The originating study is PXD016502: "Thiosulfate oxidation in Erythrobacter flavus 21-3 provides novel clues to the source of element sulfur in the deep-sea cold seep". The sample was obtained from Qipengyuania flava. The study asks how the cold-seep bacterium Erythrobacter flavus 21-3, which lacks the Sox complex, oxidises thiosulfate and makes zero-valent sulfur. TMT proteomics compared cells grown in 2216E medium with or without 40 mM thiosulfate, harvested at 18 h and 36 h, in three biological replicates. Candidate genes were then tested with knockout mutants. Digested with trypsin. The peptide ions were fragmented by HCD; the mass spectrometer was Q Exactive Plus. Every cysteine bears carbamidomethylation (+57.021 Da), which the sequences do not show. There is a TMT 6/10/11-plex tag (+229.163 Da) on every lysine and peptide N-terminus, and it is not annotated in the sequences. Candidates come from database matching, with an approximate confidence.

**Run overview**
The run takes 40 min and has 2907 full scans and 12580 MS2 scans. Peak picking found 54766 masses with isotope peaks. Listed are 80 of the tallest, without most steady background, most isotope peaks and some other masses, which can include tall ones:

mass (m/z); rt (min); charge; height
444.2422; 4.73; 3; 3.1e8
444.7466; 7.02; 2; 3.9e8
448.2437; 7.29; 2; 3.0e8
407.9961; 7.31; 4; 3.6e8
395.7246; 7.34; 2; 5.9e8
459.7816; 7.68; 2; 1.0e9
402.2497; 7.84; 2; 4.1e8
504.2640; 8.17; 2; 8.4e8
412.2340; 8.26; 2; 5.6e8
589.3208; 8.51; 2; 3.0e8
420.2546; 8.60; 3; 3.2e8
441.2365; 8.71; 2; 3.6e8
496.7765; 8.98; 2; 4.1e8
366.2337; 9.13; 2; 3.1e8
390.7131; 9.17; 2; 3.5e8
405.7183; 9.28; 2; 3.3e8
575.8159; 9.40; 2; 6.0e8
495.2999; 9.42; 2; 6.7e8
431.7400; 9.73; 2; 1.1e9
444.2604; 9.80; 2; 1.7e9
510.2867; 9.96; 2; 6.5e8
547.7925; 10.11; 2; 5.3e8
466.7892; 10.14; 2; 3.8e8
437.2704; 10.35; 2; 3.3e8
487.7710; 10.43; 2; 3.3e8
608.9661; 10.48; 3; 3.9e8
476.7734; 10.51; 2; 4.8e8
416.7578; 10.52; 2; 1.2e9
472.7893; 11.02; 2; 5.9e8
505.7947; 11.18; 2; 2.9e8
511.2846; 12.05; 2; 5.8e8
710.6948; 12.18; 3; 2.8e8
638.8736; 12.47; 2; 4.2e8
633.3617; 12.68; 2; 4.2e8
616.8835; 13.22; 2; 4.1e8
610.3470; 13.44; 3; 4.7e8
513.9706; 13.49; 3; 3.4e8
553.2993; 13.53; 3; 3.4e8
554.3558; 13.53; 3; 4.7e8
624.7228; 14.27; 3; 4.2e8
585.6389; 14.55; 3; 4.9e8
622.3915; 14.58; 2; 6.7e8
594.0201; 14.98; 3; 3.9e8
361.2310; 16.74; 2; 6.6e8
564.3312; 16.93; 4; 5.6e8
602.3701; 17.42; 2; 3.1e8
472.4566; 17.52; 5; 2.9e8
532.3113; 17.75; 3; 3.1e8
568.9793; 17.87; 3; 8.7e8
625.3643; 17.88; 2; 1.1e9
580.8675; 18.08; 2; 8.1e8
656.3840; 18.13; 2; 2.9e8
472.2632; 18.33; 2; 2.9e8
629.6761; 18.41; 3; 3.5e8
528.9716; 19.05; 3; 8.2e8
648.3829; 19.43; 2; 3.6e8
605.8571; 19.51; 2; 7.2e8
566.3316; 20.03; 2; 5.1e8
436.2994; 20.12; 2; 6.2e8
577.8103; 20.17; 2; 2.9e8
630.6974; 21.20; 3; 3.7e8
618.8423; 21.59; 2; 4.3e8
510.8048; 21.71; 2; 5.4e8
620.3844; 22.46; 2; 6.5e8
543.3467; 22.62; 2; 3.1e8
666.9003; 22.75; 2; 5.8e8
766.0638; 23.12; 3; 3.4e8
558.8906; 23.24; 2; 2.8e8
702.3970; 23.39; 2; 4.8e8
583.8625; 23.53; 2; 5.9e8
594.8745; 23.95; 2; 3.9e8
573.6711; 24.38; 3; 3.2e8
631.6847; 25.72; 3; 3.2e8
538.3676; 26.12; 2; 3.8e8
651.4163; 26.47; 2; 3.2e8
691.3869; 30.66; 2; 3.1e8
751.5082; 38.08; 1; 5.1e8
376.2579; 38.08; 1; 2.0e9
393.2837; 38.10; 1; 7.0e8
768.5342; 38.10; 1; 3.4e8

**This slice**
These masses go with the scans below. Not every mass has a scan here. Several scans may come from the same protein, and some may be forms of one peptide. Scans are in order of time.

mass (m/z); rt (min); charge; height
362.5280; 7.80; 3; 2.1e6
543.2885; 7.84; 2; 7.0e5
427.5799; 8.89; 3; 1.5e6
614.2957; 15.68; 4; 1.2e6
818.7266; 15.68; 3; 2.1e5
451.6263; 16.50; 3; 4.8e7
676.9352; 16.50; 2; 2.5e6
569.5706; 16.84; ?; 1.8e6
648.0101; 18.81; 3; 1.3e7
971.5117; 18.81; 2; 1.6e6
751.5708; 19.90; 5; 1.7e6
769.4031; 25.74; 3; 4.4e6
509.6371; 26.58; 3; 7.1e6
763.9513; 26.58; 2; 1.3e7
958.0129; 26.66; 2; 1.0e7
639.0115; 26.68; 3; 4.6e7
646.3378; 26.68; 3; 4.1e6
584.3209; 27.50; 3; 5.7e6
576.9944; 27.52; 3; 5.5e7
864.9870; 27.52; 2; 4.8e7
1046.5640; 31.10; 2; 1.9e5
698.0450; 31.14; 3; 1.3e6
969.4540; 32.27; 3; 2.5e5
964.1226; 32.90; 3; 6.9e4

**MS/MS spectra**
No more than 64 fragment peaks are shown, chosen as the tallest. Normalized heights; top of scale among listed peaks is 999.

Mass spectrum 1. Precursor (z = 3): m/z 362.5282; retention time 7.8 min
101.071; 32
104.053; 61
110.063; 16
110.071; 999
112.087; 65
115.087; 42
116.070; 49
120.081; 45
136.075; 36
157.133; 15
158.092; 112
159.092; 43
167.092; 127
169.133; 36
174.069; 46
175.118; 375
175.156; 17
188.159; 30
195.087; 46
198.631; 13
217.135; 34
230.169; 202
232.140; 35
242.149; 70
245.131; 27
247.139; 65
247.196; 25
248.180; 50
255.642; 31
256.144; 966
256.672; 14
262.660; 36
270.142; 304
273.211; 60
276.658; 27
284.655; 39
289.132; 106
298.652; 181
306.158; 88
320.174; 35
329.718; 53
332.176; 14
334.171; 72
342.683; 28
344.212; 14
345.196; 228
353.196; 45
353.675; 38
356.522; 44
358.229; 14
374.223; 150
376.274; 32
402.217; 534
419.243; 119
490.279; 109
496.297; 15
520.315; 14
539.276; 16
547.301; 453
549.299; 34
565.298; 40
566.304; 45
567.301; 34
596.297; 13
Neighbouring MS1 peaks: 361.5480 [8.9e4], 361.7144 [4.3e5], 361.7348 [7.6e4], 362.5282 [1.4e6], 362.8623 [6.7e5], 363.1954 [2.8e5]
Top hit: DGHGALMR
Probability correct: 99%
Ion assignments: y1 (175.118), y2 (306.158), y3 (419.243), y4 (490.279), y5 (547.301), y6 2+ (342.683), b1 (345.196), b2 (402.217), b3 (539.276), b3 2+ (270.142), b4 (596.297), b4 2+ (298.652), b5 2+ (334.171), y1-NH3 (158.092), y2-NH3 (289.132), a2 (374.223), parent-H2O 3+ (356.522), int(GH-CO) (167.092), int(GH) (195.087), int(LM-CO) (217.135), int(GAL) (242.149), int(LM) (245.131), imm. M (104.053), imm. H (110.071), imm. R-NH3 (112.087), cleaved tag (230.169)

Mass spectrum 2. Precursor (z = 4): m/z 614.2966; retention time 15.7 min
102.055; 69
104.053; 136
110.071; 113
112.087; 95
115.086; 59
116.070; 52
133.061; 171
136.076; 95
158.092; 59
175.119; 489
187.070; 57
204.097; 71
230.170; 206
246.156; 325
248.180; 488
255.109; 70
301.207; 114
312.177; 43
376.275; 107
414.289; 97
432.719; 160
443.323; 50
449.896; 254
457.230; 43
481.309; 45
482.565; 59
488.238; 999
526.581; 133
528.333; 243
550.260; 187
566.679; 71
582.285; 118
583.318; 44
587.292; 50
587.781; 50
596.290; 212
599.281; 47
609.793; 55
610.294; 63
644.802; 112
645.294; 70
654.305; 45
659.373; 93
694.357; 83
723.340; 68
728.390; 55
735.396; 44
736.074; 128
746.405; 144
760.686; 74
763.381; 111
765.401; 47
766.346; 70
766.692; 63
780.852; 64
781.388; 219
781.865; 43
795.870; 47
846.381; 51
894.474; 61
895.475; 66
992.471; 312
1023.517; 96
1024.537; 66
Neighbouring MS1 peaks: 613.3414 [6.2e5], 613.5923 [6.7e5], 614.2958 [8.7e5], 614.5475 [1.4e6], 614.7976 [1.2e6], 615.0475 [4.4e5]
Top hit: ALNMSMN(+0.98)DRPTEASRPYDR
Probability correct: 98%
Ion assignments: y1 (175.119), y4 (550.260), y7 2+ (432.719), y10 2+ (596.290), y11 3+ (449.896), y12 3+ (488.238), y13 3+ (526.581), b1 (301.207), b2 (414.289), b3 (528.333), b4 (659.373), b5 (746.405), b7 (992.471), b12 2+ (795.870), b18 3+ (760.686), y1-NH3 (158.092), y10-NH3 2+ (587.781), y12-NH3 2+ (723.340), y13-NH3 2+ (780.852), y14-NH3 2+ (846.381), b5-H2O (728.390), parent-H2O 4+ (609.793), imm. E (102.055), imm. M (104.053), imm. R-NH3 (112.087), imm. Y (136.076), cleaved tag (230.170)

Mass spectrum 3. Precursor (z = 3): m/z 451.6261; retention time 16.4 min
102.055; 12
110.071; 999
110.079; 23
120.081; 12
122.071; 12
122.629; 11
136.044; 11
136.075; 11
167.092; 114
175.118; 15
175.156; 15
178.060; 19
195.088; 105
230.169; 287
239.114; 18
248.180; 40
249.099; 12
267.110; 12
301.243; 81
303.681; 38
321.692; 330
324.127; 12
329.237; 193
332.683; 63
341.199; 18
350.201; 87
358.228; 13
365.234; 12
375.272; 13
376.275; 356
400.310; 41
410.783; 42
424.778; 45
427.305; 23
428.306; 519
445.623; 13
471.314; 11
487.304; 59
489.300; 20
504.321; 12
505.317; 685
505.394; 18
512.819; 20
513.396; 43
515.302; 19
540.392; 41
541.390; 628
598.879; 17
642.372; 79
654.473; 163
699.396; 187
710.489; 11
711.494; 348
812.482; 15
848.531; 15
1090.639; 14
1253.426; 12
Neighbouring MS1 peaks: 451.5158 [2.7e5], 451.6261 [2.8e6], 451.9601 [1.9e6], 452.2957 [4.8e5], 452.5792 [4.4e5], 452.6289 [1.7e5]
Top hit: VVLIGHEK
Probability correct: 99%
Ion assignments: y1 (376.275), y2 (505.317), y3 (642.372), y3 2+ (321.692), y4 (699.396), y4 2+ (350.201), y5 (812.482), y7 2+ (512.819), b1 (329.237), b2 (428.306), b3 (541.390), b4 (654.473), b5 (711.494), b6 2+ (424.778), b7 2+ (489.300), y2-H2O (487.304), y4-H2O 2+ (341.199), a1 (301.243), a2 (400.310), a3 (513.396), parent-H2O 3+ (445.623), int(GH-CO) (167.092), int(GH) (195.088), int(HE-CO) (239.114), int(HE-H2O) (249.099), int(HE) (267.110), int(GHE) (324.127), imm. E (102.055), imm. H (110.071), cleaved tag (230.169)

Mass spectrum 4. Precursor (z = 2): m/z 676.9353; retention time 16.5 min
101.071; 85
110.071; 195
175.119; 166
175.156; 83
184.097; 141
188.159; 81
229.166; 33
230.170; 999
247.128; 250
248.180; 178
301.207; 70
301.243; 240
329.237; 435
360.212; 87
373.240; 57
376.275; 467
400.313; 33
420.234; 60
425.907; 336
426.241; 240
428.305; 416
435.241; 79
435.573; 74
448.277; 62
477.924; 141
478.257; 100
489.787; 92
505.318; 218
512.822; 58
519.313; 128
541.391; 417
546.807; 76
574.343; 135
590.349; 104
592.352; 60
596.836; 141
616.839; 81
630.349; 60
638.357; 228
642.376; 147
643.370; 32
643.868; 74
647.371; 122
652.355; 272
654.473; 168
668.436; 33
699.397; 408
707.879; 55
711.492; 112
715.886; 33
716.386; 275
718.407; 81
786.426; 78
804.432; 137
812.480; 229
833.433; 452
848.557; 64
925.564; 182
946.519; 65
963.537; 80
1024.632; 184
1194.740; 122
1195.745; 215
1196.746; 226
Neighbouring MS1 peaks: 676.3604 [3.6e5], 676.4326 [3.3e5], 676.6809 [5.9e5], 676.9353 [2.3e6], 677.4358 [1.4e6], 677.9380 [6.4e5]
Same neutral mass as scan 3, in a different charge state and at about the same time. The peaks in common include scan 3's b4, b5, y1, y2, y3, y4, y5 and y7 2+.
Top hit: VVLIGHEK
Probability correct: 99%
Ion assignments: y1 (376.275), y2 (505.318), y3 (642.376), y4 (699.397), y5 (812.480), y6 (925.564), y7 (1024.632), y7 2+ (512.822), b1 (329.237), b2 (428.305), b3 (541.391), b4 (654.473), b5 (711.492), b6 (848.557), a1 (301.243), a2 (400.313), imm. H (110.071), cleaved tag (230.170)

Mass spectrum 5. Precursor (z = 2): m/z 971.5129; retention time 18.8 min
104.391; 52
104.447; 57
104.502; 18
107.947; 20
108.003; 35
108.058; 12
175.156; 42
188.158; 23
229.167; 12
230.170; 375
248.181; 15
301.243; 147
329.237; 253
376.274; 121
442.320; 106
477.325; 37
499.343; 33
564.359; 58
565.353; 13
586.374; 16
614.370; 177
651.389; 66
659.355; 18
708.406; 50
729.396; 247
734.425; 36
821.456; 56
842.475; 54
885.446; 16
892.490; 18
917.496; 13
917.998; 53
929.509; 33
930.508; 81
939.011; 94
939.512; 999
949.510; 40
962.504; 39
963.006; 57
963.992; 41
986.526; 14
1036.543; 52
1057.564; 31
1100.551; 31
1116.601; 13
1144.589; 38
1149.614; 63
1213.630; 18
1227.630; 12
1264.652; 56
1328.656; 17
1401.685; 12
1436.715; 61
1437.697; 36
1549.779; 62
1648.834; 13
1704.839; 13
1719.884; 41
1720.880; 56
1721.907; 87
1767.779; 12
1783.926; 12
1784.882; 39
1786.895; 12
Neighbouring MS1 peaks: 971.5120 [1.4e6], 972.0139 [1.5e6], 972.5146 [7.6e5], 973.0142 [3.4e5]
Top hit: VLGDDLSGASM(+15.99)SSTK
Probability correct: 99%
Ion assignments: y1 (376.274), y2 (477.325), y3 (564.359), y4 (651.389), y6 (885.446), y9 (1100.551), y10 (1213.630), y11 (1328.656), b1 (329.237), b2 (442.320), b3 (499.343), b4 (614.370), b5 (729.396), b6 (842.475), b7 (929.509), b8 (986.526), b9 (1057.564), b10 (1144.589), y5-CH4SO (734.425), y6-CH4SO (821.456), y7-CH4SO (892.490), y8-CH4SO (949.510), y9-CH4SO (1036.543), y11-CH4SO (1264.652), y14-CH4SO (1549.779), b11-CH4SO (1227.630), a1 (301.243), a4 (586.374), a10 (1116.601), parent-CH4SO 2+ (939.512), parent-H2O 2+ (962.504), parent-NH3 2+ (963.006), cleaved tag (230.170)

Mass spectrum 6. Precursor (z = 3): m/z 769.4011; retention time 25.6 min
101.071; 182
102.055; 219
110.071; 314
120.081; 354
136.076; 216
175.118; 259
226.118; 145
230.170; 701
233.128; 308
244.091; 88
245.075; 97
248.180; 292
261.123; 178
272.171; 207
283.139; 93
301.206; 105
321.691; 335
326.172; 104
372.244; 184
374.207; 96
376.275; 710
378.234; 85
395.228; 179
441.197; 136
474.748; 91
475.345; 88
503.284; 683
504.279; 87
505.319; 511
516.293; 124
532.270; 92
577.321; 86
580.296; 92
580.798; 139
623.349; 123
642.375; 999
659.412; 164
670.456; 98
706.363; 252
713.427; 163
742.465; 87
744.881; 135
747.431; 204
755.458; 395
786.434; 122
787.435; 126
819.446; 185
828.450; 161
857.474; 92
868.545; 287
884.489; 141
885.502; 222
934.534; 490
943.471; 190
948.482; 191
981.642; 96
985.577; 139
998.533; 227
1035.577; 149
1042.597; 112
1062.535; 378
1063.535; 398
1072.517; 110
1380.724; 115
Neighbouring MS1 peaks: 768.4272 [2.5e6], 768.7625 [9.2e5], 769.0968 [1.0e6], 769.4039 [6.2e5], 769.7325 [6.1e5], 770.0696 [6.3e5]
Top hit: AAMPIDDEAQTPTLYATLR
Probability correct: 99%
Ion assignments: y1 (175.118), y5 (623.349), y8 (934.534), y9 (1035.577), b1 (301.206), b2 (372.244), b3 (503.284), b5 (713.427), b6 (828.450), b7 (943.471), b8 (1072.517), int(PID) (326.172), int(PIDD) (441.197), imm. Q (101.071), imm. E (102.055), imm. Y (136.076), cleaved tag (230.170)

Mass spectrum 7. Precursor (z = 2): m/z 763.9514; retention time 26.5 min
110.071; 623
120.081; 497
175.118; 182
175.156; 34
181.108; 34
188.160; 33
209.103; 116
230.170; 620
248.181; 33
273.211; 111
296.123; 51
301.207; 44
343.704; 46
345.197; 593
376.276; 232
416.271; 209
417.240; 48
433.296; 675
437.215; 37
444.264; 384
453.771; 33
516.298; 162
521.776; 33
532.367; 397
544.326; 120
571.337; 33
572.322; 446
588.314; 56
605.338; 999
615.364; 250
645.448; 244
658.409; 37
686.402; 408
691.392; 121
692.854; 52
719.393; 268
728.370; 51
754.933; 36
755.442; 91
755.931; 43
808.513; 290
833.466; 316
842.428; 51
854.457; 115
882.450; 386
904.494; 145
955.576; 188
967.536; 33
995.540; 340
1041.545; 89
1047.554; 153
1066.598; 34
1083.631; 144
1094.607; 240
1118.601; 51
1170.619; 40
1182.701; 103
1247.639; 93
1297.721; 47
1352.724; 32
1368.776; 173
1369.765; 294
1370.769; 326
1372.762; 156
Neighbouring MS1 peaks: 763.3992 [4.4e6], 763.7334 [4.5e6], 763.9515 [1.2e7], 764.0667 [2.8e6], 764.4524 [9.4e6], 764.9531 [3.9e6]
Top hit: DVQFYLVGK
Probability correct: 99%
Ion assignments: y1 (376.276), y2 (433.296), y3 (532.367), y4 (645.448), y5 (808.513), y6 (955.576), y7 (1083.631), y8 (1182.701), b1 (345.197), b2 (444.264), b3 (572.322), b4 (719.393), b5 (882.450), b6 (995.540), b7 (1094.607), y7-NH3 (1066.598), a2 (416.271), a3 (544.326), a4 (691.392), a5 (854.457), a6 (967.536), parent-NH3 2+ (755.442), imm. F (120.081), cleaved tag (230.170)
Probably co-isolated: AGGTVAFVDAEHALDPVYAR/3 at m/z 763.40, with y1 (175.118), b4 (516.298), y5 (605.338), b5 (615.364), b6 (686.402), b7 (833.466), y9 (1041.545), b10 (1118.601), b11 (1247.639)

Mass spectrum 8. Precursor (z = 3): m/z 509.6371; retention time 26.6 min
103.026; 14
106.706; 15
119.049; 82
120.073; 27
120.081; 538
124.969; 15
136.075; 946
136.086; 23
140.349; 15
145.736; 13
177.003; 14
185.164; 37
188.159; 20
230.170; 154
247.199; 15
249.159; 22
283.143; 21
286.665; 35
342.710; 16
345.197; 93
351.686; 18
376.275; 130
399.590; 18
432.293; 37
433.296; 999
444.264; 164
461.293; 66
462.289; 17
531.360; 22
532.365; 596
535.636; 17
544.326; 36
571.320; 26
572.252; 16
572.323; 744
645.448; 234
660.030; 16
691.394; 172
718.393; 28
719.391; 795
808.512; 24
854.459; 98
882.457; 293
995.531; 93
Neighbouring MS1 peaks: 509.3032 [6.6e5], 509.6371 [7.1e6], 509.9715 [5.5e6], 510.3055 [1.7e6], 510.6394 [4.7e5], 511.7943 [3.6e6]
Same neutral mass as scan 7, at another charge and at about the same time. The peaks in common include scan 7's b4, b5, b6, y1, y2, y3, y4 and y5.
Top hit: DVQFYLVGK
Probability correct: 99%
Ion assignments: y1 (376.275), y2 (433.296), y3 (532.365), y4 (645.448), y5 (808.512), b1 (345.197), b2 (444.264), b3 (572.323), b4 (719.391), b5 (882.457), b6 (995.531), a3 (544.326), a4 (691.394), a5 (854.459), imm. F (120.081), imm. Y (136.075), cleaved tag (230.170)

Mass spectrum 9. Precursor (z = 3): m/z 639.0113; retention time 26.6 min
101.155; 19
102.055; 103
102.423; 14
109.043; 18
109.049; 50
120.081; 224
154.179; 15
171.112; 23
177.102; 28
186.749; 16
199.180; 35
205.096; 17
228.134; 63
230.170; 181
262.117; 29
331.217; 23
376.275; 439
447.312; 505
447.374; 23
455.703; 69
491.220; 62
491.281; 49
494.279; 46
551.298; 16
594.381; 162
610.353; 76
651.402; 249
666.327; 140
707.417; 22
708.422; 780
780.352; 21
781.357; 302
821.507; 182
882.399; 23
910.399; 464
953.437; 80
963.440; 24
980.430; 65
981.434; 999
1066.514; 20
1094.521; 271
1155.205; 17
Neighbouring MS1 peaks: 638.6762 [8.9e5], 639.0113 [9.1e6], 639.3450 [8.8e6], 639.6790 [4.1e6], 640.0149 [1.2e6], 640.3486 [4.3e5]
Top hit: TYGDDEAILGGFAK
Probability correct: 99%
Ion assignments: y1 (376.275), y2 (447.312), y3 (594.381), y4 (651.402), y5 (708.422), y6 (821.507), b1 (331.217), b2 (494.279), b3 (551.298), b4 (666.327), b5 (781.357), b6 (910.399), b7 (981.434), b8 (1094.521), a6 (882.399), a7 (953.437), int(LG) (171.112), int(GF-CO) (177.102), int(GF) (205.096), int(LGG) (228.134), int(GGF) (262.117), imm. E (102.055), imm. F (120.081), cleaved tag (230.170)

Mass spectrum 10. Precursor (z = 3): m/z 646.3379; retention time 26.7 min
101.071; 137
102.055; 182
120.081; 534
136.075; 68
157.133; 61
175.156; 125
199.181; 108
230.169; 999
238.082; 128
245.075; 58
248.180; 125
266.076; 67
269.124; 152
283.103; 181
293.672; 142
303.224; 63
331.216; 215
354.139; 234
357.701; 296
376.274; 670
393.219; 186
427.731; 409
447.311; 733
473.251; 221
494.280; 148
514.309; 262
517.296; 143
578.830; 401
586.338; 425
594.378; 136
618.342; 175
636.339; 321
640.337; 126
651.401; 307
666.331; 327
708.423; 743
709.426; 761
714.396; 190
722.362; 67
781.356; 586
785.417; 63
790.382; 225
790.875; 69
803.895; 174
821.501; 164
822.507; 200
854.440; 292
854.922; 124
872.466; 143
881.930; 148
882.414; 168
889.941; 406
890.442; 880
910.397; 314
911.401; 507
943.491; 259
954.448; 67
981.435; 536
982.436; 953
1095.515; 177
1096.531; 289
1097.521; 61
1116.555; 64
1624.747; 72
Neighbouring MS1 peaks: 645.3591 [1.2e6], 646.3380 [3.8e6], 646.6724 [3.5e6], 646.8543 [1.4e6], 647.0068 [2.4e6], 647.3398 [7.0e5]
Top hit: not identified

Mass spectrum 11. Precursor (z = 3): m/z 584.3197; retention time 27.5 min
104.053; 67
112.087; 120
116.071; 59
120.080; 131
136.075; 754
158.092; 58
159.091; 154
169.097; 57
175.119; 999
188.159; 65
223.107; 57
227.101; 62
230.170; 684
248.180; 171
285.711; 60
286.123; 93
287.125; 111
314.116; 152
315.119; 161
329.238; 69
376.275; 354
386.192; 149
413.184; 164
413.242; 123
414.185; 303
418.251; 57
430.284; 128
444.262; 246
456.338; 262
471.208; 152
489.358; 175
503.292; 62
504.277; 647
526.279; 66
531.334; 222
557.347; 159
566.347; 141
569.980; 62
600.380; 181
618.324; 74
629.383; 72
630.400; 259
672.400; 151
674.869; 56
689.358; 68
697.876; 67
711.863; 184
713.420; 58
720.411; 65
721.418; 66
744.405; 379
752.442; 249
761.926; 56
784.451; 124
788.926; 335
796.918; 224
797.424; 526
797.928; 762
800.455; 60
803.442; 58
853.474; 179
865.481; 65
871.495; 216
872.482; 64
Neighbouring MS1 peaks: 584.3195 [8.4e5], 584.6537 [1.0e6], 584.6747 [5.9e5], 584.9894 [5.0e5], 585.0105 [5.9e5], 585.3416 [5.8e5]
Top hit: VTAQDLAELGVIDR, carrying a sodium ion in place of a proton (+21.982 Da) at an undetermined site
Probability correct: 35%
Ion assignments: y1 (175.119), y6 (672.400), y9 2+ (504.277), y13 2+ (711.863), b1 (329.238), b2 (430.284), b4 (629.383), b5 (744.405), y1-NH3 (158.092), imm. R-NH3 (112.087), cleaved tag (230.170)

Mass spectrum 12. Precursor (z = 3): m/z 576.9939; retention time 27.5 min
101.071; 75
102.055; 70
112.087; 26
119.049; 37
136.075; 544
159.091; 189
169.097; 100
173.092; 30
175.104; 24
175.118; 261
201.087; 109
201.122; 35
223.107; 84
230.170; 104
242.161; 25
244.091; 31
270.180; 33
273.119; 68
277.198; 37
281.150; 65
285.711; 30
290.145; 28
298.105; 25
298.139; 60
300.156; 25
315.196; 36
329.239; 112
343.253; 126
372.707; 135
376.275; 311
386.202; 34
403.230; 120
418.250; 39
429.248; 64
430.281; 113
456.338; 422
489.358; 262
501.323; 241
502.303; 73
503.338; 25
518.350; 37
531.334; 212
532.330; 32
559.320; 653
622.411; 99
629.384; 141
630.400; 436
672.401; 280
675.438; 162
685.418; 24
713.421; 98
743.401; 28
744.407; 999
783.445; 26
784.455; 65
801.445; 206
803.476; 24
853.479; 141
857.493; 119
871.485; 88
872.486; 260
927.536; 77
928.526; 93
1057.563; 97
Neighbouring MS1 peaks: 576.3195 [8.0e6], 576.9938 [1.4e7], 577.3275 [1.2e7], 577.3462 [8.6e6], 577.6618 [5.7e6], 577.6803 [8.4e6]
Top hit: VTAQDLAELGVIDR
Probability correct: 99%
Ion assignments: y1 (175.118), y2 (290.145), y3 (403.230), y4 (502.303), y5 (559.320), y6 (672.401), y7 (801.445), y8 (872.486), b1 (329.239), b2 (430.281), b3 (501.323), b4 (629.384), b5 (744.407), b6 (857.493), b7 (928.526), b8 (1057.563), y2-NH3 (273.119), y3-NH3 (386.202), y7-H2O (783.445), int(TA) (173.092), int(AE) (201.087), int(QD) (244.091), int(LGV) (270.180), int(DLA) (300.156), imm. Q (101.071), imm. E (102.055), imm. R-NH3 (112.087), cleaved tag (230.170)

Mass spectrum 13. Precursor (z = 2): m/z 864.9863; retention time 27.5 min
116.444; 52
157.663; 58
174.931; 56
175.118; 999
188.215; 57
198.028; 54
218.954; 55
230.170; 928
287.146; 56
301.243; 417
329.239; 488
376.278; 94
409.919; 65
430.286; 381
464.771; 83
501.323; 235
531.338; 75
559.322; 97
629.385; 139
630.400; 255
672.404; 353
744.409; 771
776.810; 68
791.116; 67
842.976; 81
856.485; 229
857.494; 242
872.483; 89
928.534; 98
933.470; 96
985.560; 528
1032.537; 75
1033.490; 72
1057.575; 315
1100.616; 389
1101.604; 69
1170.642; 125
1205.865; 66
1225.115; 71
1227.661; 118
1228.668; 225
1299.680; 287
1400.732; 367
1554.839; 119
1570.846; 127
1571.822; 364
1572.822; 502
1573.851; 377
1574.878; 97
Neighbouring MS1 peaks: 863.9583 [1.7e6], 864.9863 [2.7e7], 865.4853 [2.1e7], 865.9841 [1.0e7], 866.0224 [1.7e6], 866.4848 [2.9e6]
The same neutral mass as scan 12, at another charge and at about the same time. Recurring here: scan 12's b5, b6, b7, b8, y1, y5, y6 and y8.
Top hit: VTAQDLAELGVIDR
Probability correct: 99%
Ion assignments: y1 (175.118), y5 (559.322), y6 (672.404), y8 (872.483), y9 (985.560), y10 (1100.616), y11 (1228.668), y12 (1299.680), y13 (1400.732), b1 (329.239), b2 (430.286), b3 (501.323), b4 (629.385), b5 (744.409), b6 (857.494), b7 (928.534), b8 (1057.575), b9 (1170.642), b10 (1227.661), b13 (1554.839), a1 (301.243), parent-NH3 2+ (856.485), cleaved tag (230.170)

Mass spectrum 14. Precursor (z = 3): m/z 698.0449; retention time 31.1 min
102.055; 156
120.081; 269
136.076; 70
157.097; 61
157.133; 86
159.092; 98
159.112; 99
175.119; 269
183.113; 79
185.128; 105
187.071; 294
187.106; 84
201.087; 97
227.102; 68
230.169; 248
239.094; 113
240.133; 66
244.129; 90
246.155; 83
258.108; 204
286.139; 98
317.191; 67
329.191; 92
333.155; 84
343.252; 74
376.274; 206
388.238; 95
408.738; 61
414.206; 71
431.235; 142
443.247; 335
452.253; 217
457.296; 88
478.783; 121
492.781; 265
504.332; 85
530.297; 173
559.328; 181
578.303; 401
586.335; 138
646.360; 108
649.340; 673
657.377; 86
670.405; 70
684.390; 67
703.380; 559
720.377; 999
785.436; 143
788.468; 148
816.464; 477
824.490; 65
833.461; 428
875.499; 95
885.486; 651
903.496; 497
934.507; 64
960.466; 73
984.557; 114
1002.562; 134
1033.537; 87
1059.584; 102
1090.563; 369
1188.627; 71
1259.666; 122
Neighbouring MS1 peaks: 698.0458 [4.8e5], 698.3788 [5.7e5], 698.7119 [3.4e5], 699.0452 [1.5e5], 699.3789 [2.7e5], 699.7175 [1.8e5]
Top hit: LTDSGLSVGEALAAFNAAR
Probability correct: 99%
Ion assignments: y1 (175.119), y2 (246.155), y3 (317.191), y4 (431.235), y5 (578.303), y6 (649.340), y7 (720.377), y8 (833.461), y10 (1033.537), y11 (1090.563), b1 (343.252), b3 (559.328), b4 (646.360), b5 (703.380), b6 (816.464), b7 (903.496), b8 (1002.562), b9 (1059.584), b10 (1188.627), b11 (1259.666), y4-NH3 (414.206), b7-H2O (885.486), b8-H2O (984.557), a6 (788.468), a7 (875.499), int(VG) (157.097), int(AL-CO) (157.133), int(SV-CO) (159.112), int(AL) (185.128), int(GE) (187.071), int(SV) (187.106), int(EA) (201.087), int(SVG) (244.129), int(GEA) (258.108), int(VGE) (286.139), int(AFN) (333.155), imm. E (102.055), imm. F (120.081), cleaved tag (230.169)

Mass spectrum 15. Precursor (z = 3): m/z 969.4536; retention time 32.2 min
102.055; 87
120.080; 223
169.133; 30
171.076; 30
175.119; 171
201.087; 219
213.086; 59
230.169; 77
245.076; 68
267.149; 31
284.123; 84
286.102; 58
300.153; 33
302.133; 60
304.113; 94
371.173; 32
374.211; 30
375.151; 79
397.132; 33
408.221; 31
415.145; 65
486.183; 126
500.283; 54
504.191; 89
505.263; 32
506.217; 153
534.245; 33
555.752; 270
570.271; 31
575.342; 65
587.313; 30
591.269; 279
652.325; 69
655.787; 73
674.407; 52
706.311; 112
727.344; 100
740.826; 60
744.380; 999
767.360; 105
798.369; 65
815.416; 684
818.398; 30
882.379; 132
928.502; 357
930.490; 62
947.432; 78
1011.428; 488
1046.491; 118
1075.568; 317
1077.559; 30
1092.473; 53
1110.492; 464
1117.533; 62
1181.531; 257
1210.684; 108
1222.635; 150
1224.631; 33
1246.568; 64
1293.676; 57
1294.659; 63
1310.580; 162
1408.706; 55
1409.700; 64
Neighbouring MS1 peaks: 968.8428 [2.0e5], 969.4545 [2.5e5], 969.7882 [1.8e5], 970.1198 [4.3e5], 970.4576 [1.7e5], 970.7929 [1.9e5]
Top hit: M(+15.99)QFDDEVAETSDAFFLAPLCQAR
Probability correct: 99%
Ion assignments: y1 (175.119), y3 (374.211), y4 (534.245), y6 (744.380), y7 (815.416), y8 (928.502), y9 (1075.568), y10 (1222.635), y11 (1293.676), y12 (1408.706), b2 (505.263), b3 (652.325), b4 (767.360), b5 (882.379), b6 (1011.428), b7 (1110.492), b8 (1181.531), b9 (1310.580), b6-CH4SO (947.432), b7-CH4SO (1046.491), b7-H2O (1092.473), b8-CH4SO (1117.533), b9-CH4SO (1246.568), int(AE) (201.087), int(DE) (245.076), int(AET-H2O) (284.123), int(TSD-H2O) (286.102), int(EVA) (300.153), int(AET) (302.133), int(TSD) (304.113), int(PLC) (371.173), int(TSDA) (375.151), int(PLCQA) (570.271), imm. E (102.055), imm. F (120.080), cleaved tag (230.169), y12 iso1 (1409.700)

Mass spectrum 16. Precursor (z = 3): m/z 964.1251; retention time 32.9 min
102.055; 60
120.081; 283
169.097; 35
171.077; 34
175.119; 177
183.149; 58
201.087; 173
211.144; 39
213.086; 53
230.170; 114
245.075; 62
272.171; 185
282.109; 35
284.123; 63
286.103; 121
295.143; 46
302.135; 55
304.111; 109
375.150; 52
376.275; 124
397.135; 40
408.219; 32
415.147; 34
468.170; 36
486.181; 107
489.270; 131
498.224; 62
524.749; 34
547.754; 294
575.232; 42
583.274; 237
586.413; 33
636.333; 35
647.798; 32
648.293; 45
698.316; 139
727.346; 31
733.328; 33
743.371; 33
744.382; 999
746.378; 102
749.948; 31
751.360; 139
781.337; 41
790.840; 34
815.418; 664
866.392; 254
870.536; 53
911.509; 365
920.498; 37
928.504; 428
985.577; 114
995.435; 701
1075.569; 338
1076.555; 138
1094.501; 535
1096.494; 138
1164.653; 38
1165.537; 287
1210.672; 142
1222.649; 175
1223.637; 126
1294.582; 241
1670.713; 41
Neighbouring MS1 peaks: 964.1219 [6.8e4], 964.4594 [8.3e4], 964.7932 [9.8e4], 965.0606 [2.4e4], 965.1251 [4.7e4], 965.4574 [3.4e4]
Relative to scan 15, the neutral mass is about 15.99 Da lighter. Shared peaks include scan 15's y1, y6, y7, y8, y9 and y10. Moved by the same mass: scan 15's b2 to 489.270, b3 to 636.333, b4 to 751.360, b5 to 866.392, b6 to 995.435.
Top hit: MQFDDEVAETSDAFFLAPLCQAR
Probability correct: 99%
Ion assignments: y1 (175.119), y6 (744.382), y7 (815.418), y8 (928.504), y9 (1075.569), y10 (1222.649), b2 (489.270), b3 (636.333), b4 (751.360), b5 (866.392), b6 (995.435), b7 (1094.501), b8 (1165.537), b9 (1294.582), int(AP) (169.097), int(PL-CO) (183.149), int(AE) (201.087), int(PL) (211.144), int(DE) (245.075), int(AET-H2O) (284.123), int(TSD-H2O) (286.103), int(FF) (295.143), int(AET) (302.135), int(TSD) (304.111), int(TSDA) (375.150), imm. E (102.055), imm. F (120.081), cleaved tag (230.170)

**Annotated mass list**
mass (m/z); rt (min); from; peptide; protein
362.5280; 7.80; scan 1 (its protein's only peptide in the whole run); DGHGALMR; Photosynthetic complex assembly protein (A0A3T1CEM4) (rests on one peptide)
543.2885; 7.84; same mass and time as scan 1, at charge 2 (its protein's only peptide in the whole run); DGHGALMR; Photosynthetic complex assembly protein (A0A3T1CEM4) (rests on one peptide)
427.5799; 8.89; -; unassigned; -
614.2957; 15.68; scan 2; ALNMSMN(+0.98)DRPTEASRPYDR; fabF
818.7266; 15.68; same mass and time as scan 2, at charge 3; ALNMSMN(+0.98)DRPTEASRPYDR; fabF
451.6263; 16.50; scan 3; VVLIGHEK; accA
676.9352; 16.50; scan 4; VVLIGHEK; accA
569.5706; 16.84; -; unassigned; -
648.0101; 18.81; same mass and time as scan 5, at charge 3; VLGDDLSGASM(+15.99)SSTK; fabF
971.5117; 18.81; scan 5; VLGDDLSGASM(+15.99)SSTK; fabF
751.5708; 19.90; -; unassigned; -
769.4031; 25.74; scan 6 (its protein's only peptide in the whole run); AAMPIDDEAQTPTLYATLR; Endonuclease/exonuclease/phosphatase family protein (A0A5P6N7X8) (rests on one peptide)
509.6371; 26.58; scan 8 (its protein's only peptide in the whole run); DVQFYLVGK; atpG (rests on one peptide)
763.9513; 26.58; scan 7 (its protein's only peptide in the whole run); DVQFYLVGK; atpG (rests on one peptide)
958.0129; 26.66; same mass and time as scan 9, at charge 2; TYGDDEAILGGFAK; accA
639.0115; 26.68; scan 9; TYGDDEAILGGFAK; accA
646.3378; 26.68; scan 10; unassigned; -
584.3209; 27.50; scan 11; VTAQDLAELGVIDR, carrying a sodium ion in place of a proton (+21.982 Da) at an undetermined site (only a guess); accA, if the peptide is right
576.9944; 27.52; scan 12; VTAQDLAELGVIDR; accA
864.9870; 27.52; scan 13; VTAQDLAELGVIDR; accA
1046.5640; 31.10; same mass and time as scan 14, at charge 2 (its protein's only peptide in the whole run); LTDSGLSVGEALAAFNAAR; Molybdopterin synthase catalytic subunit (A0A5P6NB79) (rests on one peptide)
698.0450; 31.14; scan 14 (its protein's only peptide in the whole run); LTDSGLSVGEALAAFNAAR; Molybdopterin synthase catalytic subunit (A0A5P6NB79) (rests on one peptide)
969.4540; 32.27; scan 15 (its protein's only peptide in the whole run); M(+15.99)QFDDEVAETSDAFFLAPLCQAR; HTH araC/xylS-type domain-containing protein (A0A3T1CF46) (rests on one peptide)
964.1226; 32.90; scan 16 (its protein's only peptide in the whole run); MQFDDEVAETSDAFFLAPLCQAR; HTH araC/xylS-type domain-containing protein (A0A3T1CF46) (rests on one peptide)

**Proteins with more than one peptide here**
- Scans 2 and 5: 2 peptides of 3-oxoacyl-[acyl-carrier-protein] synthase 2 (fabF, A0A3T1CHV4, Qipengyuania flava). These scans cover residues 213-231 and 327-341 of its 419 residues.
- Scans 3, 4, 9, 12 and 13: 3 peptides of Acetyl-coenzyme A carboxylase carboxyl transferase subunit alpha (accA, A0A5P6NBT6, Qipengyuania flava). These scans cover residues 90-103, 109-116 and 249-262 of its 314 residues. Scan 11 may belong here too.